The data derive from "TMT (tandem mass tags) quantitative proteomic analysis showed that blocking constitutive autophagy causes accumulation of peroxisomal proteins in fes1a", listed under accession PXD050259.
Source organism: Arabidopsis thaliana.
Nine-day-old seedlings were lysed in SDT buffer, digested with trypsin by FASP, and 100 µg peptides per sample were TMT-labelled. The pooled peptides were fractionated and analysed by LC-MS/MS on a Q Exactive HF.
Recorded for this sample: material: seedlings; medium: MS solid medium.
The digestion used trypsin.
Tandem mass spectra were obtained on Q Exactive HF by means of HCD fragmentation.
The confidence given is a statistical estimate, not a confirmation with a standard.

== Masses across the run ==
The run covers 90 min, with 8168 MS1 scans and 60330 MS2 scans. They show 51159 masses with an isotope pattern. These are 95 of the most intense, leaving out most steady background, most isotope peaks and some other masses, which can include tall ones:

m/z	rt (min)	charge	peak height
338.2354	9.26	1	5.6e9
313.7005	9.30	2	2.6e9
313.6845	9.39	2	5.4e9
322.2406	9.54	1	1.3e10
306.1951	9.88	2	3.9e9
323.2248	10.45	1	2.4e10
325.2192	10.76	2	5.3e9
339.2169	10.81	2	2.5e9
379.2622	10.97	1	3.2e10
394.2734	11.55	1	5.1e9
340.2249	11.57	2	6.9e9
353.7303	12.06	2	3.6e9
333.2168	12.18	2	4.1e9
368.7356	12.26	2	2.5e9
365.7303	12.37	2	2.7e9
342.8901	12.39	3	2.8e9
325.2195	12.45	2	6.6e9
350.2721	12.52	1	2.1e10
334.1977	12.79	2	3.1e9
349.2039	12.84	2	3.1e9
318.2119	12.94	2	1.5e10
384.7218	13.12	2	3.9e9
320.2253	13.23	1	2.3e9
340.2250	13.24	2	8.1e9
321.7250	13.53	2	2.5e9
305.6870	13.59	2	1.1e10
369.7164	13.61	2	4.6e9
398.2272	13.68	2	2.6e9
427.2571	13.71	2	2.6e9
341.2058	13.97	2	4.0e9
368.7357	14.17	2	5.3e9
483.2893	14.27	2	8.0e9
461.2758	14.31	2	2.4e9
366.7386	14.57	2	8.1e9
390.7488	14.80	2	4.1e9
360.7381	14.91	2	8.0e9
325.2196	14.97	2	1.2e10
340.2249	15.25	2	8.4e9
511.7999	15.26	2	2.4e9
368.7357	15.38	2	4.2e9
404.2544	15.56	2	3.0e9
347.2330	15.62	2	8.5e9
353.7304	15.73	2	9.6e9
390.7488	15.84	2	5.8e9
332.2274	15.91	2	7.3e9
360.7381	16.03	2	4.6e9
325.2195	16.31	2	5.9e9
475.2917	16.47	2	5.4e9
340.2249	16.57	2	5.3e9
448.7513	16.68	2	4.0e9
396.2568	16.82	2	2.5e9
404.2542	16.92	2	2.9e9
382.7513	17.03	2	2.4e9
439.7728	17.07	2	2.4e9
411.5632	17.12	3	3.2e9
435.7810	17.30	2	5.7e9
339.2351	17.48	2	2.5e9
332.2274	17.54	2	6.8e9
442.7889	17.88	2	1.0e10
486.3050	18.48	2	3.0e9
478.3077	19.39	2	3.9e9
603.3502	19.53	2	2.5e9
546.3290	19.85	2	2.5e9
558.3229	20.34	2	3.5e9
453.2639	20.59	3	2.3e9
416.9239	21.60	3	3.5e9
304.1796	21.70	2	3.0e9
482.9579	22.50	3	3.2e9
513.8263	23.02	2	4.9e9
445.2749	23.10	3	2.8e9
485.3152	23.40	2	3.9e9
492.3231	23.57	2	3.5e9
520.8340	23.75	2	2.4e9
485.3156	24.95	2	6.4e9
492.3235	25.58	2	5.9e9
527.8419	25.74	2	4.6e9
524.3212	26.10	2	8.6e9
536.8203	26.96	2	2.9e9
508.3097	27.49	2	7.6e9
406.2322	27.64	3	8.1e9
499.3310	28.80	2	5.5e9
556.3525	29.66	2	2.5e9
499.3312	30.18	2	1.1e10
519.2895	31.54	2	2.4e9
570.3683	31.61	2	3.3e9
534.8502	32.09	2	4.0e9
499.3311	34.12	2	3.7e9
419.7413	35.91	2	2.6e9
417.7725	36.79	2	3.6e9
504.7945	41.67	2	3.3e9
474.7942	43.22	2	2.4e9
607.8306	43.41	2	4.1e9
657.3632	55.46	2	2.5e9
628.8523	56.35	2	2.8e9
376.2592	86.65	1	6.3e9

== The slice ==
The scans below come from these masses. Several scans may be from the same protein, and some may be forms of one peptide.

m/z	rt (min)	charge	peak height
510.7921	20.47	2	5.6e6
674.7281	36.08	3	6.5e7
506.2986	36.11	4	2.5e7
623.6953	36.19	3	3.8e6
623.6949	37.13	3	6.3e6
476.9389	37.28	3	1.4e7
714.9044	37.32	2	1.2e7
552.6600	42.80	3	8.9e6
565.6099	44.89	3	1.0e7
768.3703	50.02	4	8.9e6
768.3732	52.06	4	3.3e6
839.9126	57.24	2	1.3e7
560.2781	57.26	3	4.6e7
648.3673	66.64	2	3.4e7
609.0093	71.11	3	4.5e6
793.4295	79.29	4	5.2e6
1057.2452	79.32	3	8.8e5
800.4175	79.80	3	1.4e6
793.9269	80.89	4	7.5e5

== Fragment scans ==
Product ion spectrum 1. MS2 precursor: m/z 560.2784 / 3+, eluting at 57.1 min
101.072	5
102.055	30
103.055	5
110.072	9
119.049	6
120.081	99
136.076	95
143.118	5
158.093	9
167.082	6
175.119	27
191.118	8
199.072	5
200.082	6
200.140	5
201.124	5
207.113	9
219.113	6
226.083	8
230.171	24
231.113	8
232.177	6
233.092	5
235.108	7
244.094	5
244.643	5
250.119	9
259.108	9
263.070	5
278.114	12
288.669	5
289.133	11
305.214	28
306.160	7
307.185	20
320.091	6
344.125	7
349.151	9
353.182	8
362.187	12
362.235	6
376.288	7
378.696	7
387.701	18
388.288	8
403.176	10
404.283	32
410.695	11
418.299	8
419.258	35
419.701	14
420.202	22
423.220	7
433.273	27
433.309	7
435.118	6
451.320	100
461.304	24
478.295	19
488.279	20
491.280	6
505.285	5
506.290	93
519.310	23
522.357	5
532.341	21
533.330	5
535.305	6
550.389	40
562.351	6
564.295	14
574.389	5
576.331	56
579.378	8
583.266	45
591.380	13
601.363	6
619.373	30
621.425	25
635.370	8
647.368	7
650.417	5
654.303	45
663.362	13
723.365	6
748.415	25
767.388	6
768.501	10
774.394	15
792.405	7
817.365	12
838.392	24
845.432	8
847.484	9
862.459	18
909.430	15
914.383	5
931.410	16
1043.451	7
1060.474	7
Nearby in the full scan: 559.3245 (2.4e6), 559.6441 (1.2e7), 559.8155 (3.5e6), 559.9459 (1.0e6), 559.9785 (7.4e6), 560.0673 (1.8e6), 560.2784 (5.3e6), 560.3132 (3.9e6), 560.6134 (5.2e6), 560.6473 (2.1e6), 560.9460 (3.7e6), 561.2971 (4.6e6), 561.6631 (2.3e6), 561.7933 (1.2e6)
Proposed peptides:
1. (+304.21)-NSLENYAYNMR | 99%
Source protein: Heat shock 70 kDa protein 5 (HSP70-5, Q9S9N1)
Assigned peaks:
m/z 136.076: imm(Y)
m/z 506.290: b2
m/z 654.303: y5
m/z 583.266: y4
m/z 419.258: b1
m/z 102.055: imm(E)
m/z 619.373: b3
m/z 305.214: intact tag
m/z 175.119: y1
m/z 748.415: b4
m/z 420.202: y3
m/z 488.279: b2-H2O
m/z 478.295: a2
m/z 862.459: b5
m/z 931.410: y7
m/z 591.380: a3
m/z 817.365: y6
m/z 289.133: y2-NH3
m/z 403.176: y3-NH3
m/z 349.151: internal-NYA
m/z 158.093: y1-NH3
m/z 845.432: b5-NH3
m/z 306.160: y2
m/z 601.363: b3-H2O
m/z 914.383: y7-NH3
Another precursor seems to contribute: (+304.21)-VDGM(+15.99)DAFAVK(+304.21), 3+, precursor 559.64. Ions: y1 451.320, b2 519.310, y2 550.389, b3 576.331, y3 621.425, b4 723.365, b5 838.392, b6 909.430

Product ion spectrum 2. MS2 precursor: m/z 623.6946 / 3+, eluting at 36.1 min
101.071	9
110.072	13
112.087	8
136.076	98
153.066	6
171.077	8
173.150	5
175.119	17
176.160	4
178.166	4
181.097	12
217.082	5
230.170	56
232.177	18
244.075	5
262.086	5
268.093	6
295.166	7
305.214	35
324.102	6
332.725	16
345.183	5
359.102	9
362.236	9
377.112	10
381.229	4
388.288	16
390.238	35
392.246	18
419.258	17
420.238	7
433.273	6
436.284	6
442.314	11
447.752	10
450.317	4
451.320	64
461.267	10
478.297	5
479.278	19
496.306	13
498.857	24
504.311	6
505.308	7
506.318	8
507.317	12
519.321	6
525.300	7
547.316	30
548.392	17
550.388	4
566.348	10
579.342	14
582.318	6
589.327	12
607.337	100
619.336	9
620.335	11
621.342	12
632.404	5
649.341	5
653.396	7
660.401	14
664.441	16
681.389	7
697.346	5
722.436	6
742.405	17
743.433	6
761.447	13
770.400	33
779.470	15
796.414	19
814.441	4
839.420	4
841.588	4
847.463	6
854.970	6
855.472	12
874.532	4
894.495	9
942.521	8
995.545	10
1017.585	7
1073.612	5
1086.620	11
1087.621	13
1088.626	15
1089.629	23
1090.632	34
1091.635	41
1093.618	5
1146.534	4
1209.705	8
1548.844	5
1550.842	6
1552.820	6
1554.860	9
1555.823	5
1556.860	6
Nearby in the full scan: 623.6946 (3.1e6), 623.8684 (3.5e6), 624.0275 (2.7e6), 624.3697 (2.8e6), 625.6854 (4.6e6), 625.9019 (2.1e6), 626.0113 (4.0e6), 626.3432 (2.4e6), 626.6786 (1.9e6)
Proposed peptides:
1. (+304.21)-NQITITN(+0.98)DK(+304.21)GR | 90%
Source protein: Heat shock 70 kDa protein 5 (HSP70-5, Q9S9N1)
Assigned peaks:
m/z 390.238: y4 2+
m/z 305.214: intact tag
m/z 547.316: b2
m/z 419.258: b1
m/z 175.119: y1
m/z 332.725: y3 2+
m/z 664.441: y3
m/z 779.470: y4
m/z 660.401: b3
m/z 761.447: b4
m/z 995.545: y6
m/z 447.752: y5 2+
m/z 894.495: y5
m/z 101.071: imm(Q)
m/z 112.087: imm(R-NH3)
m/z 519.321: a2
m/z 743.433: b4-H2O
m/z 632.404: a3
m/z 874.532: b5

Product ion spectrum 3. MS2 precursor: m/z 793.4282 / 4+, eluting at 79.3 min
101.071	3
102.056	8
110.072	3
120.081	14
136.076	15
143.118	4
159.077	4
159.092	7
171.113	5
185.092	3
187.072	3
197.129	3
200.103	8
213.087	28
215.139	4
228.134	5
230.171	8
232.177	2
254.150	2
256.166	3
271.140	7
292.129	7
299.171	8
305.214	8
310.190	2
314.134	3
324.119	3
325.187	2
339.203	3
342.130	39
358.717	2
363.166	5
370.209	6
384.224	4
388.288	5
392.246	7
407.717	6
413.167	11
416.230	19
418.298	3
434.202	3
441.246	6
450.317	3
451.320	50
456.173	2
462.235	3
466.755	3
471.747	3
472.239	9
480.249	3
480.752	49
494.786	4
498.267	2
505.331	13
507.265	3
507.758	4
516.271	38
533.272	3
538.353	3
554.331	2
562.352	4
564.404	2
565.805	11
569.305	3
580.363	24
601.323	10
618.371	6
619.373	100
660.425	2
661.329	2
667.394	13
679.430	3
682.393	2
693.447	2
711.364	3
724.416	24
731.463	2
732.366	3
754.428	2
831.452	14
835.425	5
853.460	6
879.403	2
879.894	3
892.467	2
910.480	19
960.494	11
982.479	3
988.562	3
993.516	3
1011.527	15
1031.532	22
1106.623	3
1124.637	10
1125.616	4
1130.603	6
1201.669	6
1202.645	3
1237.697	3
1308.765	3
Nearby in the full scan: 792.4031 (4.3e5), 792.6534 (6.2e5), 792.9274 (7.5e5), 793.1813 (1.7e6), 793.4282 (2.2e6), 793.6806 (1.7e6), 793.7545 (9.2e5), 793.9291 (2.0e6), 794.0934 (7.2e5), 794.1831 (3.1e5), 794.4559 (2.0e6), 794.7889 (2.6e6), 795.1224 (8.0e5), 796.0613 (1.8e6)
Proposed peptides:
1. (+304.21)-SINPDEAVAYGAAVQAAILTGEGSEK(+304.21) isolated at M+1 | 98%
Source protein: Heat shock 70 kDa protein 5 (HSP70-5, Q9S9N1)
Assigned peaks:
m/z 619.373: b3
m/z 451.320: y1
m/z 342.130: internal-PDE
m/z 213.087: internal-PD
m/z 724.416: y4
m/z 580.363: y2
m/z 1031.532: b7
m/z 910.480: y6
m/z 1011.527: y7
m/z 136.076: imm(Y)
m/z 831.452: b5
m/z 505.331: b2
m/z 667.394: y3
m/z 413.167: internal-PDEA
m/z 960.494: b6
m/z 102.056: imm(E)
m/z 299.171: internal-AVQ
m/z 200.103: internal-QA
m/z 305.214: intact tag
m/z 271.140: internal-QAA
m/z 292.129: internal-AYG
m/z 392.246: b1
m/z 370.209: internal-AAVQ
m/z 1130.603: b8
m/z 853.460: y5
m/z 228.134: internal-IN
m/z 363.166: internal-AYGA
m/z 171.113: internal-AV
m/z 562.352: y2-H2O
m/z 143.118: internal-AV-CO
m/z 215.139: internal-LT
m/z 384.224: internal-QAAI
m/z 159.077: internal-TG
m/z 1237.697: y9
m/z 324.119: internal-PDE-H2O
m/z 185.092: internal-PD-CO
m/z 993.516: y7-H2O
m/z 197.129: internal-LT-H2O
m/z 187.072: internal-GE
m/z 101.071: imm(Q)
m/z 256.166: internal-AAI
m/z 325.187: internal-INP
m/z 456.173: internal-NPDE
m/z 892.467: y6-H2O

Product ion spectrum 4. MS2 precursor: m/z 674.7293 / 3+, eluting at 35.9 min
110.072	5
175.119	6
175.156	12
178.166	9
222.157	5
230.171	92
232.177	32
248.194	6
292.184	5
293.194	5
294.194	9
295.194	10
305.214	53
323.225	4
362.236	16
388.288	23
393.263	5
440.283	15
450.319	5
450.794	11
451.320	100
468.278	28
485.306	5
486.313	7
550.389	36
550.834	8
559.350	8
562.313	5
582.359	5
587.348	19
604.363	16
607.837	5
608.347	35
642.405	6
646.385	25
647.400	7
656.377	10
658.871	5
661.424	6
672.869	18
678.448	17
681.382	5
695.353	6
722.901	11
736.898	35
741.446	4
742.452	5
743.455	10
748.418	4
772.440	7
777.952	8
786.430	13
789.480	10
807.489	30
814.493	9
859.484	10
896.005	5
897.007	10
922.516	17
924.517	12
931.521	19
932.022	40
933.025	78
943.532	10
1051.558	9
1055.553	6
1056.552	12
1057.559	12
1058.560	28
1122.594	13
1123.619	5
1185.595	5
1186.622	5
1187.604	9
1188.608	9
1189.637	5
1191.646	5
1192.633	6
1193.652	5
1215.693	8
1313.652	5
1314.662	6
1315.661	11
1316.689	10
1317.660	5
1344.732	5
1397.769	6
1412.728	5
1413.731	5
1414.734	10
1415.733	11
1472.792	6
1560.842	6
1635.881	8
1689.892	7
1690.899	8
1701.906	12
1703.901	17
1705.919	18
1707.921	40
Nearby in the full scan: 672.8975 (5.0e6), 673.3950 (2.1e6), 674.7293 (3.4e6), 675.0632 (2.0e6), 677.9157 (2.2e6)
Proposed peptides:
1. (+304.21)-YK(+304.21)AEDEQVK(+304.21) | 99%
Source protein: Heat shock 70 kDa protein 5 (HSP70-5, Q9S9N1)
Assigned peaks:
m/z 451.320: y1
m/z 305.214: intact tag
m/z 550.389: y2
m/z 608.347: b5 2+
m/z 736.898: b7 2+
m/z 807.489: y4
m/z 468.278: b1
m/z 672.869: b6 2+
m/z 922.516: y5
m/z 678.448: y3
m/z 440.283: a1
m/z 1122.594: y7
m/z 786.430: b8 2+
m/z 450.794: b2 2+
m/z 789.480: y4-H2O
m/z 1051.558: y6
m/z 1215.693: b5
m/z 550.834: b4 2+
m/z 777.952: y8 2+
m/z 486.313: b3 2+
m/z 1472.792: b7
m/z 661.424: y3-NH3
m/z 1344.732: b6
m/z 748.418: internal-K(+304.21)AED

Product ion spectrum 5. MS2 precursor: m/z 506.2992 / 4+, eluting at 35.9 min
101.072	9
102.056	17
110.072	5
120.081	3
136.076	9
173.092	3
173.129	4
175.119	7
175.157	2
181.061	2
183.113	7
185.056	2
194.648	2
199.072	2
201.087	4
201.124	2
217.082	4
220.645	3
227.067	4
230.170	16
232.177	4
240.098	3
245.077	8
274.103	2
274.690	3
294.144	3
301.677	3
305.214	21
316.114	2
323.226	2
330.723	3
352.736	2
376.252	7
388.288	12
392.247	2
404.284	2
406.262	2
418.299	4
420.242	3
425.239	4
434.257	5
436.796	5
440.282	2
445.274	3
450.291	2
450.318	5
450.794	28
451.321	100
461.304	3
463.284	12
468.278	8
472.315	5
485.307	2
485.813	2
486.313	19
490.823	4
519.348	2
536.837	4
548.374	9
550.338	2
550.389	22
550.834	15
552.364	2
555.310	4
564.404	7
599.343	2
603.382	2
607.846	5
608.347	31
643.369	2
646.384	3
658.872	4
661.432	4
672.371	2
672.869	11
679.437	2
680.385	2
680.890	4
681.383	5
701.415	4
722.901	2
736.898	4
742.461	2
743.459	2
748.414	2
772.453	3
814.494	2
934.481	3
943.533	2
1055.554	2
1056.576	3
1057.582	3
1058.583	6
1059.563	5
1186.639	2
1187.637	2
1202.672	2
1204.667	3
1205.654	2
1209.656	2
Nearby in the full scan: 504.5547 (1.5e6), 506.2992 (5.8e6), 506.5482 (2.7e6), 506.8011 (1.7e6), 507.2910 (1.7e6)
Same neutral mass as scan 4, in a different charge state and at about the same time. Recurring here: scan 4's b2 2+, b3 2+, b4 2+, b5 2+, b6 2+, b7 2+, y1 and y2.
Proposed peptides:
1. (+304.21)-YK(+304.21)AEDEQVK(+304.21) | 99%
Source protein: Heat shock 70 kDa protein 5 (HSP70-5, Q9S9N1)
Assigned peaks:
m/z 451.321: y1
m/z 608.347: b5 2+
m/z 450.794: b2 2+
m/z 550.389: y2
m/z 305.214: intact tag
m/z 486.313: b3 2+
m/z 102.056: imm(E)
m/z 550.834: b4 2+
m/z 672.869: b6 2+
m/z 101.072: imm(Q)
m/z 136.076: imm(Y)
m/z 245.077: internal-ED
m/z 468.278: b1
m/z 201.087: internal-AE
m/z 227.067: internal-ED-H2O
m/z 217.082: internal-ED-CO
m/z 736.898: b7 2+
m/z 173.092: internal-AE-CO
m/z 440.282: a1
m/z 316.114: internal-AED
m/z 599.343: b5-H2O 2+
m/z 748.414: internal-K(+304.21)AED

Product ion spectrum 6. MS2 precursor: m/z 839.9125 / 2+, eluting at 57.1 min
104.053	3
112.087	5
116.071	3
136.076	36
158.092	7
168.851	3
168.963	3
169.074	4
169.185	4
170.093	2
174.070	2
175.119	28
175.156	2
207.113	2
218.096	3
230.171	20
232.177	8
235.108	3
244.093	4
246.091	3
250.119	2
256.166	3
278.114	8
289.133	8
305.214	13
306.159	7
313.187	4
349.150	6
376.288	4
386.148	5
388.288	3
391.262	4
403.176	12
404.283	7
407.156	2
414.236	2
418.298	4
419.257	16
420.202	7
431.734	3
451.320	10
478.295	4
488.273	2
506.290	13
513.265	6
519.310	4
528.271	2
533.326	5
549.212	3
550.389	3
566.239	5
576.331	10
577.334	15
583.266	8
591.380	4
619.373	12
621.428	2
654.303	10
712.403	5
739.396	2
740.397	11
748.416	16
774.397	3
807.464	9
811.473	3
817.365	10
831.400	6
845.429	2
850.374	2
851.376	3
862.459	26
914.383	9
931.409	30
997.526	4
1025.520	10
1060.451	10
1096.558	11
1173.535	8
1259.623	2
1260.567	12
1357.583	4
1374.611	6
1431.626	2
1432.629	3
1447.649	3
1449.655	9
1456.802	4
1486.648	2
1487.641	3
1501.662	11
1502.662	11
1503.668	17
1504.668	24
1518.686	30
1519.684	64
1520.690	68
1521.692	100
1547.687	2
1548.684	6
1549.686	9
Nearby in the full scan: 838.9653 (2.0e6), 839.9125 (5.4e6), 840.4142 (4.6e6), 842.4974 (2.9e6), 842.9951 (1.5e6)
The same neutral mass as scan 1, at another charge and at about the same time. The peaks in common include that scan's b5, y1, y2, y3, y4, y5, y6 and y7.
Proposed peptides:
1. (+304.21)-NSLENYAYNMR | 99%
Source protein: Heat shock 70 kDa protein 5 (HSP70-5, Q9S9N1)
Assigned peaks:
m/z 136.076: imm(Y)
m/z 931.409: y7
m/z 175.119: y1
m/z 862.459: b5
m/z 748.416: b4
m/z 419.257: b1
m/z 305.214: intact tag
m/z 506.290: b2
m/z 619.373: b3
m/z 1260.567: y10
m/z 403.176: y3-NH3
m/z 1096.558: b7
m/z 1025.520: b6
m/z 654.303: y5
m/z 1060.451: y8
m/z 817.365: y6
m/z 914.383: y7-NH3
m/z 1173.535: y9
m/z 289.133: y2-NH3
m/z 583.266: y4
m/z 420.202: y3
m/z 306.159: y2
m/z 158.092: y1-NH3
m/z 831.400: p-NH3 2+
m/z 349.150: internal-NYA
m/z 112.087: imm(R-NH3)
m/z 566.239: y4-NH3
m/z 478.295: a2
m/z 997.526: a6
m/z 591.380: a3
m/z 391.262: a1
m/z 104.053: imm(M)
m/z 845.429: b5-NH3
m/z 407.156: internal-ENY
m/z 1259.623: b8

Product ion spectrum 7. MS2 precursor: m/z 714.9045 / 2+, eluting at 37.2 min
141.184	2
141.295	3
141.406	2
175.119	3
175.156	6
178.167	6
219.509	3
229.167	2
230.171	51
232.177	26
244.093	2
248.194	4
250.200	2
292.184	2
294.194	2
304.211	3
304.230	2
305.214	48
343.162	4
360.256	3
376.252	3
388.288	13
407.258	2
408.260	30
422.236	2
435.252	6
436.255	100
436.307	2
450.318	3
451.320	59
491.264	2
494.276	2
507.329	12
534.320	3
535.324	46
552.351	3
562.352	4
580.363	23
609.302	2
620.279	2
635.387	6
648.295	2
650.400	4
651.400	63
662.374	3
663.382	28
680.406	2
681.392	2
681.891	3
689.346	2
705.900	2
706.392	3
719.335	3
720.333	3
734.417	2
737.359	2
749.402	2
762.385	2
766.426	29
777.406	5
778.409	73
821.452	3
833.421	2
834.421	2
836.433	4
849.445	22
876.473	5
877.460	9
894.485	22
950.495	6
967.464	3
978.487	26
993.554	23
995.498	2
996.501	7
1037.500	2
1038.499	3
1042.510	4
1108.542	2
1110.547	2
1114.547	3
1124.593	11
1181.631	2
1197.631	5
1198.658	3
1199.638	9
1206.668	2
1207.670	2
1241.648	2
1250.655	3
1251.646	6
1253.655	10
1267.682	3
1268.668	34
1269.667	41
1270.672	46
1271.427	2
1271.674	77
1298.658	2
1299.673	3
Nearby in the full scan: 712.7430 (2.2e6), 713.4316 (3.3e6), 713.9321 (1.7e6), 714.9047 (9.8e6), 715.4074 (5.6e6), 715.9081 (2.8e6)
Proposed peptides:
1. (+304.21)-MVQDAEK(+304.21) | 99%
Source protein: Heat shock 70 kDa protein 5 (HSP70-5, Q9S9N1)
Assigned peaks:
m/z 436.255: b1
m/z 778.409: b4
m/z 651.400: y3
m/z 451.320: y1
m/z 305.214: intact tag
m/z 535.324: b2
m/z 408.260: a1
m/z 766.426: y4
m/z 663.382: b3
m/z 978.487: b6
m/z 993.554: y6
m/z 580.363: y2
m/z 849.445: b5
m/z 894.485: y5
m/z 507.329: a2
m/z 877.460: y5-NH3
m/z 950.495: a6
m/z 635.387: a3
m/z 876.473: y5-H2O
m/z 562.352: y2-H2O
m/z 343.162: internal-VQD
m/z 821.452: a5
m/z 706.392: p-NH3 2+
m/z 705.900: p-H2O 2+
m/z 244.093: internal-QD
m/z 749.402: y4-NH3

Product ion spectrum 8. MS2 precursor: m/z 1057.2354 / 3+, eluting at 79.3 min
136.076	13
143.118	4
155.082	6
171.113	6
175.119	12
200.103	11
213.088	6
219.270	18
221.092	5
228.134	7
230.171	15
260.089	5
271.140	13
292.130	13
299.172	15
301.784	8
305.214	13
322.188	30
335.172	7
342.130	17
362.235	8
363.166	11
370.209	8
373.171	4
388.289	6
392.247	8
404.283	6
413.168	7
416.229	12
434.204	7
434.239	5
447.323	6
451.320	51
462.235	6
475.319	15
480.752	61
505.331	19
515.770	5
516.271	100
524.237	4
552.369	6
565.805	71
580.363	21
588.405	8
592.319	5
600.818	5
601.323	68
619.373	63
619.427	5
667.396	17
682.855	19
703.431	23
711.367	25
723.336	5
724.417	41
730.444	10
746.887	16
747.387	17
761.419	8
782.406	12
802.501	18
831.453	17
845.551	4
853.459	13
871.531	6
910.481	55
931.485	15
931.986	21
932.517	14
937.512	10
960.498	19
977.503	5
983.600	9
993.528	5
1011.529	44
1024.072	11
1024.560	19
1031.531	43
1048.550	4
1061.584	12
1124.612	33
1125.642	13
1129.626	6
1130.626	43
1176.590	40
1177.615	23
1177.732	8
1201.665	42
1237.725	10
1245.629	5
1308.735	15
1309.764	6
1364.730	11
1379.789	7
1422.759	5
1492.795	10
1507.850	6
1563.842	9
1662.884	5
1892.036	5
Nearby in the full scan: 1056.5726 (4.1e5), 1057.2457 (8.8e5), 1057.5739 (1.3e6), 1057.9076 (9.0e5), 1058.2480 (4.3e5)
Proposed peptides:
1. (+304.21)-SINPDEAVAYGAAVQAAILTGEGSEK(+304.21) | 99%
Source protein: Heat shock 70 kDa protein 5 (HSP70-5, Q9S9N1)
Assigned peaks:
m/z 619.373: b3
m/z 910.481: y6
m/z 451.320: y1
m/z 1011.529: y7
m/z 1031.531: b7
m/z 724.417: y4
m/z 1124.612: y8
m/z 580.363: y2
m/z 960.498: b6
m/z 505.331: b2
m/z 667.396: y3
m/z 831.453: b5
m/z 342.130: internal-PDE
m/z 1308.735: y10
m/z 299.172: internal-AVQ
m/z 292.130: internal-AYG
m/z 136.076: imm(Y)
m/z 271.140: internal-QAA
m/z 305.214: intact tag
m/z 853.459: y5
m/z 200.103: internal-GAA
m/z 363.166: internal-AYGA
m/z 392.247: b1
m/z 370.209: internal-AAVQ
m/z 413.168: internal-PDEA

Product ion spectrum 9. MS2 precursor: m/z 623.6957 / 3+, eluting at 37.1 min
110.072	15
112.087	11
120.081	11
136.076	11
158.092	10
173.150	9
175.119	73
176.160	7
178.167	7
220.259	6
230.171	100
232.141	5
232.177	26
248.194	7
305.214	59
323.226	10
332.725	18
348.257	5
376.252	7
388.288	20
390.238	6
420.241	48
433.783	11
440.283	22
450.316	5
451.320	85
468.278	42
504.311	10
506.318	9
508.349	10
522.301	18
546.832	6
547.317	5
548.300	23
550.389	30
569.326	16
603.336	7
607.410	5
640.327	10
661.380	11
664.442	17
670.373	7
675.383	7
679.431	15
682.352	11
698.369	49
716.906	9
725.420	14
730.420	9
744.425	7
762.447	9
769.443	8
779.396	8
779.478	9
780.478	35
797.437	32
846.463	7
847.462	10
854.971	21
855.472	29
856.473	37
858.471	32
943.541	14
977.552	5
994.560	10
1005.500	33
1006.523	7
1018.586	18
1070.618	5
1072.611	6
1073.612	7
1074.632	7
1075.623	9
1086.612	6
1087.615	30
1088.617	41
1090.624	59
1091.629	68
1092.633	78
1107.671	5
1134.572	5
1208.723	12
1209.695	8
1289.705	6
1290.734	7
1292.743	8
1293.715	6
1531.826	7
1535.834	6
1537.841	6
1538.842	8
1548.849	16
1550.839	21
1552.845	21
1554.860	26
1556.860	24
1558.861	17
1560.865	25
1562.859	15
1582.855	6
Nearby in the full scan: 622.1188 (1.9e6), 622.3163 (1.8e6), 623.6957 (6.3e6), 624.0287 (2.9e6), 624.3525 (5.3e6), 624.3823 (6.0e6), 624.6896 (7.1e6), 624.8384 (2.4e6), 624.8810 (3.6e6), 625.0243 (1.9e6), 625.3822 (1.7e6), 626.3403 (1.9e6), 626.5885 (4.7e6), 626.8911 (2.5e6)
The same precursor as scan 2. A modification may sit on another residue here, which would move the fragments between the two sites. Recurring here: scan 2's y1, y3, y3 2+, y4 and y4 2+.
Proposed peptides:
1. (+304.21)-N(+0.98)QITITNDK(+304.21)GR | 99%
Source protein: Heat shock 70 kDa protein 5 (HSP70-5, Q9S9N1)
Assigned peaks:
m/z 175.119: y1
m/z 305.214: intact tag
m/z 420.241: b1
m/z 548.300: b2
m/z 332.725: y3 2+
m/z 664.442: y3
m/z 725.420: y10 2+
m/z 112.087: imm(R-NH3)
m/z 661.380: b3
m/z 158.092: y1-NH3
m/z 994.560: y6
m/z 779.478: y4
m/z 716.906: y10-NH3 2+
m/z 744.425: b4-H2O
m/z 390.238: y4 2+
m/z 232.141: y2

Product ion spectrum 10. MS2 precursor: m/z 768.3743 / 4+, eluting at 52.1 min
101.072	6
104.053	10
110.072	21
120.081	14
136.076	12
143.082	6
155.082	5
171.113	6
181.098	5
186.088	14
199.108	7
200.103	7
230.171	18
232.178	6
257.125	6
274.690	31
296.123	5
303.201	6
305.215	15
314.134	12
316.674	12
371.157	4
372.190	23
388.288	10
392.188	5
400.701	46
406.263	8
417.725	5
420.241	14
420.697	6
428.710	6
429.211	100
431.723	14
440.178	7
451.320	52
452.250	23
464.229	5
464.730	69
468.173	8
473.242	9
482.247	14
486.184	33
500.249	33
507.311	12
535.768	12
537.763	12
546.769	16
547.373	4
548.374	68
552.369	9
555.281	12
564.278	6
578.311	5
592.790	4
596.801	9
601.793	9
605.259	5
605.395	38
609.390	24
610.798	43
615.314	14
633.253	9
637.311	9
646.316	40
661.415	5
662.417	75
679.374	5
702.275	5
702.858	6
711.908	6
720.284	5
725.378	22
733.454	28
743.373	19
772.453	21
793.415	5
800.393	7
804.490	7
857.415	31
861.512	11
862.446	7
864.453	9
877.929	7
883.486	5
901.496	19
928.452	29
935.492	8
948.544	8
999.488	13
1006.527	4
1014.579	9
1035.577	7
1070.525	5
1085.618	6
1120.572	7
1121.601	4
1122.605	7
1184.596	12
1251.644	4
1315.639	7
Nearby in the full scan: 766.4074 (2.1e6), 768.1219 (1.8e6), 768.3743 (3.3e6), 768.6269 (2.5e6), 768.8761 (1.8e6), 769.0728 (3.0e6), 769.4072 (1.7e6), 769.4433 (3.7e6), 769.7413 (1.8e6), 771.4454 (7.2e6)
Proposed peptides:
1. (+304.21)-M(+15.99)YQGGAAAGGMPTDGDFSSSGAAGGPK(+304.21) isolated at M+1 | 99%
Source protein: Heat shock 70 kDa protein 5 (HSP70-5, Q9S9N1)
Assigned peaks:
m/z 662.417: y4
m/z 548.374: y2
m/z 451.320: y1
m/z 605.395: y3
m/z 486.184: internal-PTDGD
m/z 274.690: y2 2+
m/z 857.415: b5
m/z 928.452: b6
m/z 733.454: y5
m/z 452.250: b1
m/z 743.373: b3
m/z 305.215: intact tag
m/z 615.314: b2
m/z 186.088: internal-GGA
m/z 120.081: imm(F)
m/z 999.488: b7
m/z 314.134: internal-PTD
m/z 136.076: imm(Y)
m/z 861.512: y7
m/z 104.053: imm(M)
m/z 633.253: internal-PTDGDF
m/z 864.453: b6-CH4SO
m/z 948.544: y8
m/z 935.492: b7-CH4SO
m/z 1120.572: b10-CH4SO
m/z 877.929: y16 2+
m/z 800.393: b4
m/z 804.490: y6
m/z 1035.577: y9
m/z 200.103: internal-GAA
m/z 1122.605: y10
m/z 303.201: y3 2+
m/z 101.072: imm(Q)
m/z 257.125: internal-GGAA
m/z 1070.525: b8
m/z 679.374: b3-CH4SO
m/z 296.123: internal-PTD-H2O
m/z 793.415: b5-CH4SO
m/z 371.157: internal-PTDG
m/z 1006.527: b8-CH4SO

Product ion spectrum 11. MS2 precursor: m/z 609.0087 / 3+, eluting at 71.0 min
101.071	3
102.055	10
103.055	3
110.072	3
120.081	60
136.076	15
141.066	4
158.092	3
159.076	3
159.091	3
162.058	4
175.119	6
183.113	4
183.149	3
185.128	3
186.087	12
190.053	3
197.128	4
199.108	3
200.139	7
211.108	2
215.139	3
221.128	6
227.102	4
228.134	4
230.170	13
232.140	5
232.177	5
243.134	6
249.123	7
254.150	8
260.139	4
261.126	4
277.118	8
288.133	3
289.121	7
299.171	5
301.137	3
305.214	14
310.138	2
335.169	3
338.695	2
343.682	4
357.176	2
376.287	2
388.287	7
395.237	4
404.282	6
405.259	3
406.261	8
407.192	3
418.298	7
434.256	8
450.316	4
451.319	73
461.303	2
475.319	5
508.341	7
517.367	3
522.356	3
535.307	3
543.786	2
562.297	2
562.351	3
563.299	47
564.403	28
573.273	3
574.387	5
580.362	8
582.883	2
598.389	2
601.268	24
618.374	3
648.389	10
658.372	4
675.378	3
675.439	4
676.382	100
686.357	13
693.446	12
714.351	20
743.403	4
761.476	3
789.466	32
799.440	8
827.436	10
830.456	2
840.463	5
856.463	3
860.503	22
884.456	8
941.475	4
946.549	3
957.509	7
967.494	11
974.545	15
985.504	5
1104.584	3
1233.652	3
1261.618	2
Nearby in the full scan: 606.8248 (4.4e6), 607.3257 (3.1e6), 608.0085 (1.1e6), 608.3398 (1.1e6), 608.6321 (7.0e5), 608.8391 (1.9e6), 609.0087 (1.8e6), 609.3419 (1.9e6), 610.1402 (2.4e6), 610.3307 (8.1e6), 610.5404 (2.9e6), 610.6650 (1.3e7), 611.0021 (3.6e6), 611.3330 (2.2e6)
Proposed peptides:
1. TRDNNLLGTFELK(+304.21) | 99%
Source protein: Heat shock 70 kDa protein 5 (HSP70-5, Q9S9N1)
Assigned peaks:
m/z 451.319: y1
m/z 120.081: imm(F)
m/z 564.403: y2
m/z 601.268: b5
m/z 714.351: b6
m/z 305.214: intact tag
m/z 686.357: a6
m/z 693.446: y3
m/z 967.494: b9-H2O
m/z 827.436: b7
m/z 102.055: imm(E)
m/z 884.456: b8
m/z 799.440: a7
m/z 957.509: a9
m/z 985.504: b9
m/z 675.439: y3-H2O
m/z 301.137: b5 2+
m/z 856.463: a8
m/z 573.273: a5
m/z 1261.618: b11

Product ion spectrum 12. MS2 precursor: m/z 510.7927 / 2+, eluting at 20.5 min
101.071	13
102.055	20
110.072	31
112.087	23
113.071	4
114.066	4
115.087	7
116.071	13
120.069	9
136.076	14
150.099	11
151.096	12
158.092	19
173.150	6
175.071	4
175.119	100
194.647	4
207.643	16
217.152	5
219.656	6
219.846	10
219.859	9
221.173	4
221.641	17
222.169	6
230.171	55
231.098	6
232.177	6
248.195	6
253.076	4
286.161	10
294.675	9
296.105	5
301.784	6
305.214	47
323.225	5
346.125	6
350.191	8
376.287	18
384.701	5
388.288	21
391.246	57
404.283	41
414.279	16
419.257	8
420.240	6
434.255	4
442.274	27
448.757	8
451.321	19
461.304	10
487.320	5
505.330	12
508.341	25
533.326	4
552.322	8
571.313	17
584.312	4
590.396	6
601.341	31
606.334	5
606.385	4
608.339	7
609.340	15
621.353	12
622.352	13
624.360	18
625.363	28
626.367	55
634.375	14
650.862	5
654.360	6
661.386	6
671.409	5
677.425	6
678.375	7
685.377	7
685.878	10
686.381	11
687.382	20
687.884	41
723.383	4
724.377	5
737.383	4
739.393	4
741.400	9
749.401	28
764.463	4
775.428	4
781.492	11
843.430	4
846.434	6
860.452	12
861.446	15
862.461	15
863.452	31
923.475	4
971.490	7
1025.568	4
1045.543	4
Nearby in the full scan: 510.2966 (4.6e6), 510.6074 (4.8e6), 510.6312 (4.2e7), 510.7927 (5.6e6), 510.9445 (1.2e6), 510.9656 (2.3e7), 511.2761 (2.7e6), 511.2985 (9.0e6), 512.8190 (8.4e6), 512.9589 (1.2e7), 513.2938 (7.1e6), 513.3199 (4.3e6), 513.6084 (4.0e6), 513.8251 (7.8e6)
Proposed peptides:
1. (+304.21)-DIAGNAR | 90%
Source protein: Heat shock 70 kDa protein 5 (HSP70-5, Q9S9N1)
Assigned peaks:
m/z 175.119: y1
m/z 305.214: intact tag
m/z 601.341: y6
m/z 112.087: imm(R-NH3)
m/z 158.092: y1-NH3
m/z 505.330: a2
m/z 420.240: b1
m/z 661.386: b4
m/z 533.326: b2
m/z 775.428: b5
m/z 584.312: y6-NH3

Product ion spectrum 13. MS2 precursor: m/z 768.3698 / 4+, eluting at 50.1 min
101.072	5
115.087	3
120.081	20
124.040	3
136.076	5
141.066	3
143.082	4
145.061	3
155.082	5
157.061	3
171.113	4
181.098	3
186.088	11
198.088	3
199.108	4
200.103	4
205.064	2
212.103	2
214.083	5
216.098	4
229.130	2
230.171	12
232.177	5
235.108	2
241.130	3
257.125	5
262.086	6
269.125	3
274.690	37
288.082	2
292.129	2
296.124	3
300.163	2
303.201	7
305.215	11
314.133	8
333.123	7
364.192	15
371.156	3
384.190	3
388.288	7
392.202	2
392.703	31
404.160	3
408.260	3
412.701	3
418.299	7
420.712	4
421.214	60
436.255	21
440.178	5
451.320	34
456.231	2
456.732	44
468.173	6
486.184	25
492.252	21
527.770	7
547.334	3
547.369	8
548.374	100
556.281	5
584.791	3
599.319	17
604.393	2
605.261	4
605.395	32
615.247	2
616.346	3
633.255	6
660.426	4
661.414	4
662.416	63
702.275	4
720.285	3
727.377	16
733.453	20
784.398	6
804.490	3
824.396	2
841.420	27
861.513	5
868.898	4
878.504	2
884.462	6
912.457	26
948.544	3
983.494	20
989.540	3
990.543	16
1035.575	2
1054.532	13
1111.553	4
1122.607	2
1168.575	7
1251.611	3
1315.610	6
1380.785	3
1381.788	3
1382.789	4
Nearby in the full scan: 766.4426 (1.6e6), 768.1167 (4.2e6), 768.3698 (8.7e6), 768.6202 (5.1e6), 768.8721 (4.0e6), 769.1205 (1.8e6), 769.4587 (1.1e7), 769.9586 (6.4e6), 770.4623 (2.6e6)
Proposed peptides:
1. (+304.21)-MYQGGAAAGGM(+15.99)PTDGDFSSSGAAGGPK(+304.21) isolated at M+1 | 99%
Source protein: Heat shock 70 kDa protein 5 (HSP70-5, Q9S9N1)
Assigned peaks:
m/z 548.374: y2
m/z 662.416: y4
m/z 274.690: y2 2+
m/z 451.320: y1
m/z 605.395: y3
m/z 841.420: b5
m/z 912.457: b6
m/z 486.184: internal-PTDGD
m/z 436.255: b1
m/z 120.081: imm(F)
m/z 733.453: y5
m/z 983.494: b7
m/z 599.319: b2
m/z 727.377: b3
m/z 1054.532: b8
m/z 186.088: internal-QG
m/z 305.215: intact tag
m/z 314.133: internal-PTD
m/z 333.123: internal-AGGM(+15.99)
m/z 303.201: y3 2+
m/z 1168.575: b10
m/z 262.086: internal-GGM(+15.99)
m/z 1315.610: b11
m/z 784.398: b4
m/z 884.462: a6
m/z 633.255: internal-PTDGDF
m/z 136.076: imm(Y)
m/z 861.513: y7
m/z 155.082: internal-GP
m/z 101.072: imm(Q)
m/z 257.125: internal-GGAA
m/z 200.103: internal-GAA
m/z 216.098: internal-SGA
m/z 1111.553: b9
m/z 199.108: internal-PT
m/z 143.082: internal-AA
m/z 171.113: internal-PT-CO
m/z 804.490: y6
m/z 948.544: y8
m/z 371.156: internal-PTDG
m/z 145.061: internal-SG
m/z 296.124: internal-PTD-H2O
m/z 115.087: internal-AA-CO
m/z 198.088: internal-SGA-H2O
m/z 1251.611: b11-CH4SO
m/z 181.098: internal-PT-H2O
m/z 408.260: a1
m/z 824.396: b5-NH3
m/z 205.064: internal-GM(+15.99)
m/z 1035.575: y9
m/z 235.108: internal-FS
m/z 288.082: internal-DGD
m/z 212.103: internal-GGP
m/z 292.129: internal-YQ
m/z 1122.607: y10

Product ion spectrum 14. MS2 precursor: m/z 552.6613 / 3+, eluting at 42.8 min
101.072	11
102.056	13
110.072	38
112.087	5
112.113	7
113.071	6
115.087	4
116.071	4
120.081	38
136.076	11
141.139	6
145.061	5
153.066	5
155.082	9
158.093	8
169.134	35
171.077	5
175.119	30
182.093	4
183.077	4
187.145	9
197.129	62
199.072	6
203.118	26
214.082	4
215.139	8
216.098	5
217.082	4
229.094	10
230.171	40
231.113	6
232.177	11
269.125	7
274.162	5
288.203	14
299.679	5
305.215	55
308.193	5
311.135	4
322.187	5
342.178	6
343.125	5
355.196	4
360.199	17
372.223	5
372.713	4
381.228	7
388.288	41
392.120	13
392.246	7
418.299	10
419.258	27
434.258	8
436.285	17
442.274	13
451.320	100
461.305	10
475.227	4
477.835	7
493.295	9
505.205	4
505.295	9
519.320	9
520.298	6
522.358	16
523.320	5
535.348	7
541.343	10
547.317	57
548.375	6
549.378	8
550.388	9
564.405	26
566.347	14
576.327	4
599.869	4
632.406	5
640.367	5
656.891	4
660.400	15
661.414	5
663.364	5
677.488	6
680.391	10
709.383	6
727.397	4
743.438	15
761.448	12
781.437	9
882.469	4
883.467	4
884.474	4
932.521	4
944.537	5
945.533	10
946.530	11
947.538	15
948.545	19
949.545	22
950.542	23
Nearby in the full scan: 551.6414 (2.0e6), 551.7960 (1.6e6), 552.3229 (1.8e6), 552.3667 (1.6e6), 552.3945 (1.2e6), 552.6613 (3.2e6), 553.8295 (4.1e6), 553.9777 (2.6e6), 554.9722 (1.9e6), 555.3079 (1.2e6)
Proposed peptides:
1. (+304.21)-NQITITNDK(+304.21) isolated at M+1 | 99%
Source protein: Heat shock 70 kDa protein 5 (HSP70-5, Q9S9N1)
Assigned peaks:
m/z 451.320: y1
m/z 547.317: b2
m/z 305.215: intact tag
m/z 419.258: b1
m/z 660.400: b3
m/z 743.438: b4-H2O
m/z 566.347: y2
m/z 761.448: b4
m/z 101.072: imm(Q)
m/z 680.391: y3
m/z 519.320: a2
m/z 781.437: y4
m/z 632.406: a3
m/z 663.364: y3-NH3

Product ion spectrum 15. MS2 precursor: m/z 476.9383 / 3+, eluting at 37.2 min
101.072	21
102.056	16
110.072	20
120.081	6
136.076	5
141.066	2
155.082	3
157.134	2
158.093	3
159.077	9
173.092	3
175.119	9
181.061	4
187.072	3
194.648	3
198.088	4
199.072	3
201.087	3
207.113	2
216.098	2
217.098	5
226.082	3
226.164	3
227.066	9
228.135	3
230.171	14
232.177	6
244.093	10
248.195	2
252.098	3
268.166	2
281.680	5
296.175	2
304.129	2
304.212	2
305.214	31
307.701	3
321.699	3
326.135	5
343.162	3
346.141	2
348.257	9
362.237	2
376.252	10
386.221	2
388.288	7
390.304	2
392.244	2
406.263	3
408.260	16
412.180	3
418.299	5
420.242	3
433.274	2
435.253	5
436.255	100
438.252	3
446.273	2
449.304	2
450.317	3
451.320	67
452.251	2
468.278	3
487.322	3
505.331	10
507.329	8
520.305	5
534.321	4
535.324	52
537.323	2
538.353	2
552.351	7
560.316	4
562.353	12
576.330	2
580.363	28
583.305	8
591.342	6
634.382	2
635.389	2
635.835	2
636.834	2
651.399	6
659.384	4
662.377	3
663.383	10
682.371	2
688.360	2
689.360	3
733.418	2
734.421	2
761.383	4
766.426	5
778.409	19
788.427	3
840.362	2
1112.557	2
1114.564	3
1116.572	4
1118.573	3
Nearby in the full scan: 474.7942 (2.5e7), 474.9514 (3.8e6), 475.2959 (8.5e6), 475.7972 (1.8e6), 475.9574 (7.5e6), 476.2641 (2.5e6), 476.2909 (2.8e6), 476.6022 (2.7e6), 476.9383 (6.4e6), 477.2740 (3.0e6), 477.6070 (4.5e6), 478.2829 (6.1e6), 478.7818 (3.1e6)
Same neutral mass as scan 7, in a different charge state and at about the same time. Recurring here: scan 7's b1, b2, b3, b4, y1, y2, y3 and y4.
Proposed peptides:
1. (+304.21)-MVQDAEK(+304.21) | 99%
Source protein: Heat shock 70 kDa protein 5 (HSP70-5, Q9S9N1)
Assigned peaks:
m/z 436.255: b1
m/z 451.320: y1
m/z 535.324: b2
m/z 305.214: intact tag
m/z 580.363: y2
m/z 101.072: imm(Q)
m/z 778.409: b4
m/z 102.056: imm(E)
m/z 408.260: a1
m/z 562.353: y2-H2O
m/z 244.093: internal-QD
m/z 663.383: b3
m/z 159.077: internal-DA-CO
m/z 507.329: a2
m/z 651.399: y3
m/z 281.680: y2-H2O 2+
m/z 766.426: y4
m/z 761.383: b4-NH3
m/z 187.072: internal-DA
m/z 201.087: internal-AE
m/z 343.162: internal-VQD
m/z 173.092: internal-AE-CO
m/z 228.135: internal-VQ
m/z 226.164: y1 2+
m/z 216.098: internal-QD-CO
m/z 635.389: a3

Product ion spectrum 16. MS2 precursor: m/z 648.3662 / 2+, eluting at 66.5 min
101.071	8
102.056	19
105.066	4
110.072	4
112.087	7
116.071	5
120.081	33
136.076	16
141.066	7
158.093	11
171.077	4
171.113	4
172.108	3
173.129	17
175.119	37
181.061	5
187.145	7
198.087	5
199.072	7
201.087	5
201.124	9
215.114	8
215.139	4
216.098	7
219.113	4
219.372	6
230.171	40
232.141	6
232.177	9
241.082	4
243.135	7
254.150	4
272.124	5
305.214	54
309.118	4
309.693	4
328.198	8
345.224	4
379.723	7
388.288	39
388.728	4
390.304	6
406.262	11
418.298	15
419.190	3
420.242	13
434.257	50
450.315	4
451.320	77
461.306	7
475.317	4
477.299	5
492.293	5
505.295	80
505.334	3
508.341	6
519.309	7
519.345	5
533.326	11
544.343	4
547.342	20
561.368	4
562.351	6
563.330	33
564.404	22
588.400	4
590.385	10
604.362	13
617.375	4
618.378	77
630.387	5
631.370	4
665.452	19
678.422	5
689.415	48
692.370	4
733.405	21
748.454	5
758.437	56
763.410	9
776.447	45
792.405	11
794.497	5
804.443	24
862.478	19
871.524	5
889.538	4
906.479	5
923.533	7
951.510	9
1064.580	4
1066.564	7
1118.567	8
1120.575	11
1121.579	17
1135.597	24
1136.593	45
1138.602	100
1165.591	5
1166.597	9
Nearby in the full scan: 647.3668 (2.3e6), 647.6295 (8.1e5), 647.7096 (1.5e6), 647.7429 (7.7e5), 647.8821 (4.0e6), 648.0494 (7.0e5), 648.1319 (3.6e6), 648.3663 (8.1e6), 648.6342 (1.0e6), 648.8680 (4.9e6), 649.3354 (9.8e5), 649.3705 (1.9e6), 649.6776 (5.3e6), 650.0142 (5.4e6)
Proposed peptides:
1. (+304.21)-EVAEAFLGR | 99%
Source protein: Heat shock 70 kDa protein 5 (HSP70-5, Q9S9N1)
Assigned peaks:
m/z 305.214: intact tag
m/z 434.257: b1
m/z 175.119: y1
m/z 120.081: imm(F)
m/z 563.330: y5
m/z 804.443: b5
m/z 733.405: b4
m/z 102.056: imm(E)
m/z 862.478: y8
m/z 604.362: b3
m/z 158.093: y1-NH3
m/z 533.326: b2
m/z 406.262: a1
m/z 951.510: b6
m/z 763.410: y7
m/z 215.114: y2-NH3
m/z 328.198: y3-NH3
m/z 112.087: imm(R-NH3)
m/z 232.141: y2
m/z 272.124: internal-AEA
m/z 492.293: y4
m/z 692.370: y6
m/z 345.224: y3
m/z 419.190: internal-AEAF
m/z 505.334: a2
Another precursor seems to contribute: (+304.21)-EALASLESQK(+304.21)EETIK(+304.21), 4+, precursor 647.88. Ions: y1 451.320, b2 505.295, y2 564.404, b3 618.378, y3 665.452, b4 689.415, b5 776.447, y4 794.497, y5 923.533

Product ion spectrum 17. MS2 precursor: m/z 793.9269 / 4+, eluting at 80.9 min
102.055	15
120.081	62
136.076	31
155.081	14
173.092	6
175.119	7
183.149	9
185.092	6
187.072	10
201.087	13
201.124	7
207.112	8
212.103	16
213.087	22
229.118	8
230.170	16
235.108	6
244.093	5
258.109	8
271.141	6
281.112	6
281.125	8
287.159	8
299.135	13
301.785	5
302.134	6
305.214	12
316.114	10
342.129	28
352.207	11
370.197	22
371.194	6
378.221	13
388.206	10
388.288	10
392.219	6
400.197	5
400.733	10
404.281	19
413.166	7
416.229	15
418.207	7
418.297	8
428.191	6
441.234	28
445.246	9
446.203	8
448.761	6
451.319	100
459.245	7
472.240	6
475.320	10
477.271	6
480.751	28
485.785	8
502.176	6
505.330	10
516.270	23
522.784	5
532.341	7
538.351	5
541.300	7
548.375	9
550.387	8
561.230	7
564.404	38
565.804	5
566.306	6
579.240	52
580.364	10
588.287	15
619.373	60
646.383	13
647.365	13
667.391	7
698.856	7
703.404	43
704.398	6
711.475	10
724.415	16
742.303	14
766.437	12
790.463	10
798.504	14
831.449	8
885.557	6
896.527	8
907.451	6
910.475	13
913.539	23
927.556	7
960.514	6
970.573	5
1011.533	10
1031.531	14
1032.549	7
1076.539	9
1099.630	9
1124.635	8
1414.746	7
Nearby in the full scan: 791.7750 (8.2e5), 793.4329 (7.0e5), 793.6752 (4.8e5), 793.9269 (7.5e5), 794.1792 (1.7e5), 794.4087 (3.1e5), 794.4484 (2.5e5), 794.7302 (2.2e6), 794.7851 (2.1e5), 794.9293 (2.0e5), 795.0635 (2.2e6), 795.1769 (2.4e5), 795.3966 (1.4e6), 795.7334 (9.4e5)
Proposed peptides:
1. (+304.21)-SINPDEAVAYGAAVQAAILTGEGSEK(+304.21) isolated at M+3 | 70%
2. (+304.21)-SINPDEAVAYGAAVQ(+0.98)AAILTGEGSEK(+304.21) isolated at M+2 | 20%
Either deamidation, or the instrument picked a heavier isotope.
Source protein: Heat shock 70 kDa protein 5 (HSP70-5, Q9S9N1)
Assigned peaks for the leading candidate:
m/z 451.319: y1
m/z 619.373: b3
m/z 136.076: imm(Y)
m/z 342.129: internal-PDE
m/z 724.415: y4
m/z 102.055: imm(E)
m/z 1031.531: b7
m/z 910.475: y6
m/z 305.214: intact tag
m/z 1011.533: y7
m/z 316.114: internal-DEA
m/z 580.364: y2
m/z 505.330: b2
m/z 831.449: b5
m/z 667.391: y3
m/z 413.166: internal-PDEA
m/z 371.194: internal-EAVA
m/z 271.141: internal-QAA
m/z 244.093: internal-GEG

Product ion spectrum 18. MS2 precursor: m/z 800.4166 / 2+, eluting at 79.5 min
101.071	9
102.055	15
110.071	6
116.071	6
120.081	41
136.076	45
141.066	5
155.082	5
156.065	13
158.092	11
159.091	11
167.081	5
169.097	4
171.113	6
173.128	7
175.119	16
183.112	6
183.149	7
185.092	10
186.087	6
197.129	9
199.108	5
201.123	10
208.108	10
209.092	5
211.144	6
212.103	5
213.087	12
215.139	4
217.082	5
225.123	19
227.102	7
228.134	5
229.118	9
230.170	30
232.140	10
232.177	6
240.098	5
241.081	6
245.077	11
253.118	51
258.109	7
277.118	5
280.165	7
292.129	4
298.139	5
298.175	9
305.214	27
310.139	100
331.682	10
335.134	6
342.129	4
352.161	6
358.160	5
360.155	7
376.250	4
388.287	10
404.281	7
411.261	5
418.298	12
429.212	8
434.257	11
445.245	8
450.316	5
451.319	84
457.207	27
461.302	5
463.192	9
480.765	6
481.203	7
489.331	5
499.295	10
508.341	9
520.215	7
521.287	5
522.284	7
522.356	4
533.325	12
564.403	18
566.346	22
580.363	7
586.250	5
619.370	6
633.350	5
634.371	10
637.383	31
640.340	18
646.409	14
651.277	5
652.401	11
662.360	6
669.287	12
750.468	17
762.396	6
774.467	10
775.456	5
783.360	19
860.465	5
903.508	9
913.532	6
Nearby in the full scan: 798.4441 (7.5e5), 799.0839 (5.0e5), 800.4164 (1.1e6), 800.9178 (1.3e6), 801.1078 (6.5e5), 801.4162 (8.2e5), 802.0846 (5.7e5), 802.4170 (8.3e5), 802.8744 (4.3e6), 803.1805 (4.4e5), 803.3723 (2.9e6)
Proposed peptides: none found

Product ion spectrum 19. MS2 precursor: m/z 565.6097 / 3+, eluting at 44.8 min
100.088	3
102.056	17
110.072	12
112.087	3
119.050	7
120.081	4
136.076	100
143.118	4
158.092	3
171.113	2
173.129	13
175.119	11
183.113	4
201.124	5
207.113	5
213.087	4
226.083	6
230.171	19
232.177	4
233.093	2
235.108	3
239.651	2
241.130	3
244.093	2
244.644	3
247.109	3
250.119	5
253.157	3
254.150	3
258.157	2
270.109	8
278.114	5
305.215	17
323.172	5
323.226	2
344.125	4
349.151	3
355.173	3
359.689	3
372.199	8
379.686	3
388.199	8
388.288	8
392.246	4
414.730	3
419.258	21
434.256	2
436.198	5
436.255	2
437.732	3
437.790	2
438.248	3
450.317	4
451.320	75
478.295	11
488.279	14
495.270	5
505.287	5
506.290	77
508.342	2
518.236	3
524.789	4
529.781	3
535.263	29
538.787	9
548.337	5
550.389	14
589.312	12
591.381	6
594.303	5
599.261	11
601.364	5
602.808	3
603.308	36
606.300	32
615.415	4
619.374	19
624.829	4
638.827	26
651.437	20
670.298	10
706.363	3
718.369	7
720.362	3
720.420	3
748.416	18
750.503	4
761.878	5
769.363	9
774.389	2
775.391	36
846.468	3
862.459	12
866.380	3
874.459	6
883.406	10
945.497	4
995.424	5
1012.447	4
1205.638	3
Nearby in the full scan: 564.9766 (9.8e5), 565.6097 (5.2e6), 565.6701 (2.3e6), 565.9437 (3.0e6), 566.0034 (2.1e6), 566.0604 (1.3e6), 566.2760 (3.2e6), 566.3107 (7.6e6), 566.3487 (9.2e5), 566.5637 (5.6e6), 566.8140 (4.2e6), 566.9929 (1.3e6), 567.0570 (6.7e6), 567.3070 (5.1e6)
Relative to scan 1, this peptide measures about 15.99 Da heavier. Recurring here: that scan's b1, b2, b3, b4, b5 and y1. Shifted by that mass: that scan's y3 to 436.198, y4 to 599.261, y5 to 670.298.
Proposed peptides:
1. (+304.21)-NSLENYAYNM(+15.99)R | 99%
Source protein: Heat shock 70 kDa protein 5 (HSP70-5, Q9S9N1)
Assigned peaks:
m/z 136.076: imm(Y)
m/z 506.290: b2
m/z 606.300: y5-CH4SO
m/z 535.263: y4-CH4SO
m/z 419.258: b1
m/z 619.374: b3
m/z 748.416: b4
m/z 305.215: intact tag
m/z 102.056: imm(E)
m/z 488.279: b2-H2O
m/z 862.459: b5
m/z 175.119: y1
m/z 478.295: a2
m/z 599.261: y4
m/z 883.406: y7-CH4SO
m/z 670.298: y5
m/z 769.363: y6-CH4SO
m/z 372.199: y3-CH4SO
m/z 591.381: a3
m/z 436.198: y3
m/z 601.364: b3-H2O
m/z 1012.447: y8-CH4SO
m/z 720.420: a4
m/z 158.092: y1-NH3
m/z 112.087: imm(R-NH3)
m/z 349.151: internal-NYA
m/z 258.157: y2-CH4SO
Another precursor seems to contribute: (+304.21)-SNPDGVAVTVK(+304.21), 3+, precursor 565.67. Ions: y1 451.320, y2 550.389, y3 651.437, b4 718.369, y4 750.503, b5 775.391, b6 874.459, b7 945.497

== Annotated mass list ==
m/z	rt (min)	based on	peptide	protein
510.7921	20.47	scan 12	(+304.21)-DIAGNAR	HSP70-5
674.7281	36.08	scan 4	(+304.21)-YK(+304.21)AEDEQVK(+304.21)	HSP70-5
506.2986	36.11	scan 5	(+304.21)-YK(+304.21)AEDEQVK(+304.21)	HSP70-5
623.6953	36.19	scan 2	(+304.21)-NQITITN(+0.98)DK(+304.21)GR	HSP70-5
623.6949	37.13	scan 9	(+304.21)-N(+0.98)QITITNDK(+304.21)GR	HSP70-5
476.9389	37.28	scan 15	(+304.21)-MVQDAEK(+304.21)	HSP70-5
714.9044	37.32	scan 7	(+304.21)-MVQDAEK(+304.21)	HSP70-5
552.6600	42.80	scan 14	(+304.21)-NQITITNDK(+304.21) isolated at M+1	HSP70-5
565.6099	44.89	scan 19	(+304.21)-NSLENYAYNM(+15.99)R	HSP70-5
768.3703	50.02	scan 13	(+304.21)-MYQGGAAAGGM(+15.99)PTDGDFSSSGAAGGPK(+304.21) isolated at M+1	HSP70-5
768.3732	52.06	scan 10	(+304.21)-M(+15.99)YQGGAAAGGMPTDGDFSSSGAAGGPK(+304.21) isolated at M+1	HSP70-5
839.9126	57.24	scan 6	(+304.21)-NSLENYAYNMR	HSP70-5
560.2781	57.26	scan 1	(+304.21)-NSLENYAYNMR	HSP70-5
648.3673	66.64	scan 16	(+304.21)-EVAEAFLGR	HSP70-5
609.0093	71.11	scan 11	TRDNNLLGTFELK(+304.21)	HSP70-5
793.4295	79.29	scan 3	(+304.21)-SINPDEAVAYGAAVQAAILTGEGSEK(+304.21) isolated at M+1	HSP70-5
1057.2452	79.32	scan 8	(+304.21)-SINPDEAVAYGAAVQAAILTGEGSEK(+304.21)	HSP70-5
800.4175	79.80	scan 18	not assigned	-
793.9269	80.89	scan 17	(+304.21)-SINPDEAVAYGAAVQAAILTGEGSEK(+304.21) isolated at M+3 (uncertain)	HSP70-5

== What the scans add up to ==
- Scans 1, 2, 3, 4, 5, 6, 7, 8, 9, 10, 11, 12, 13, 14, 15, 16, 17 and 19: 10 peptides of Heat shock 70 kDa protein 5 (HSP70-5, Q9S9N1). These scans cover residues 132-140, 257-263, 367-392, 455-467, 504-514, 523-538, 545-555 and 615-641 of its 646 residues.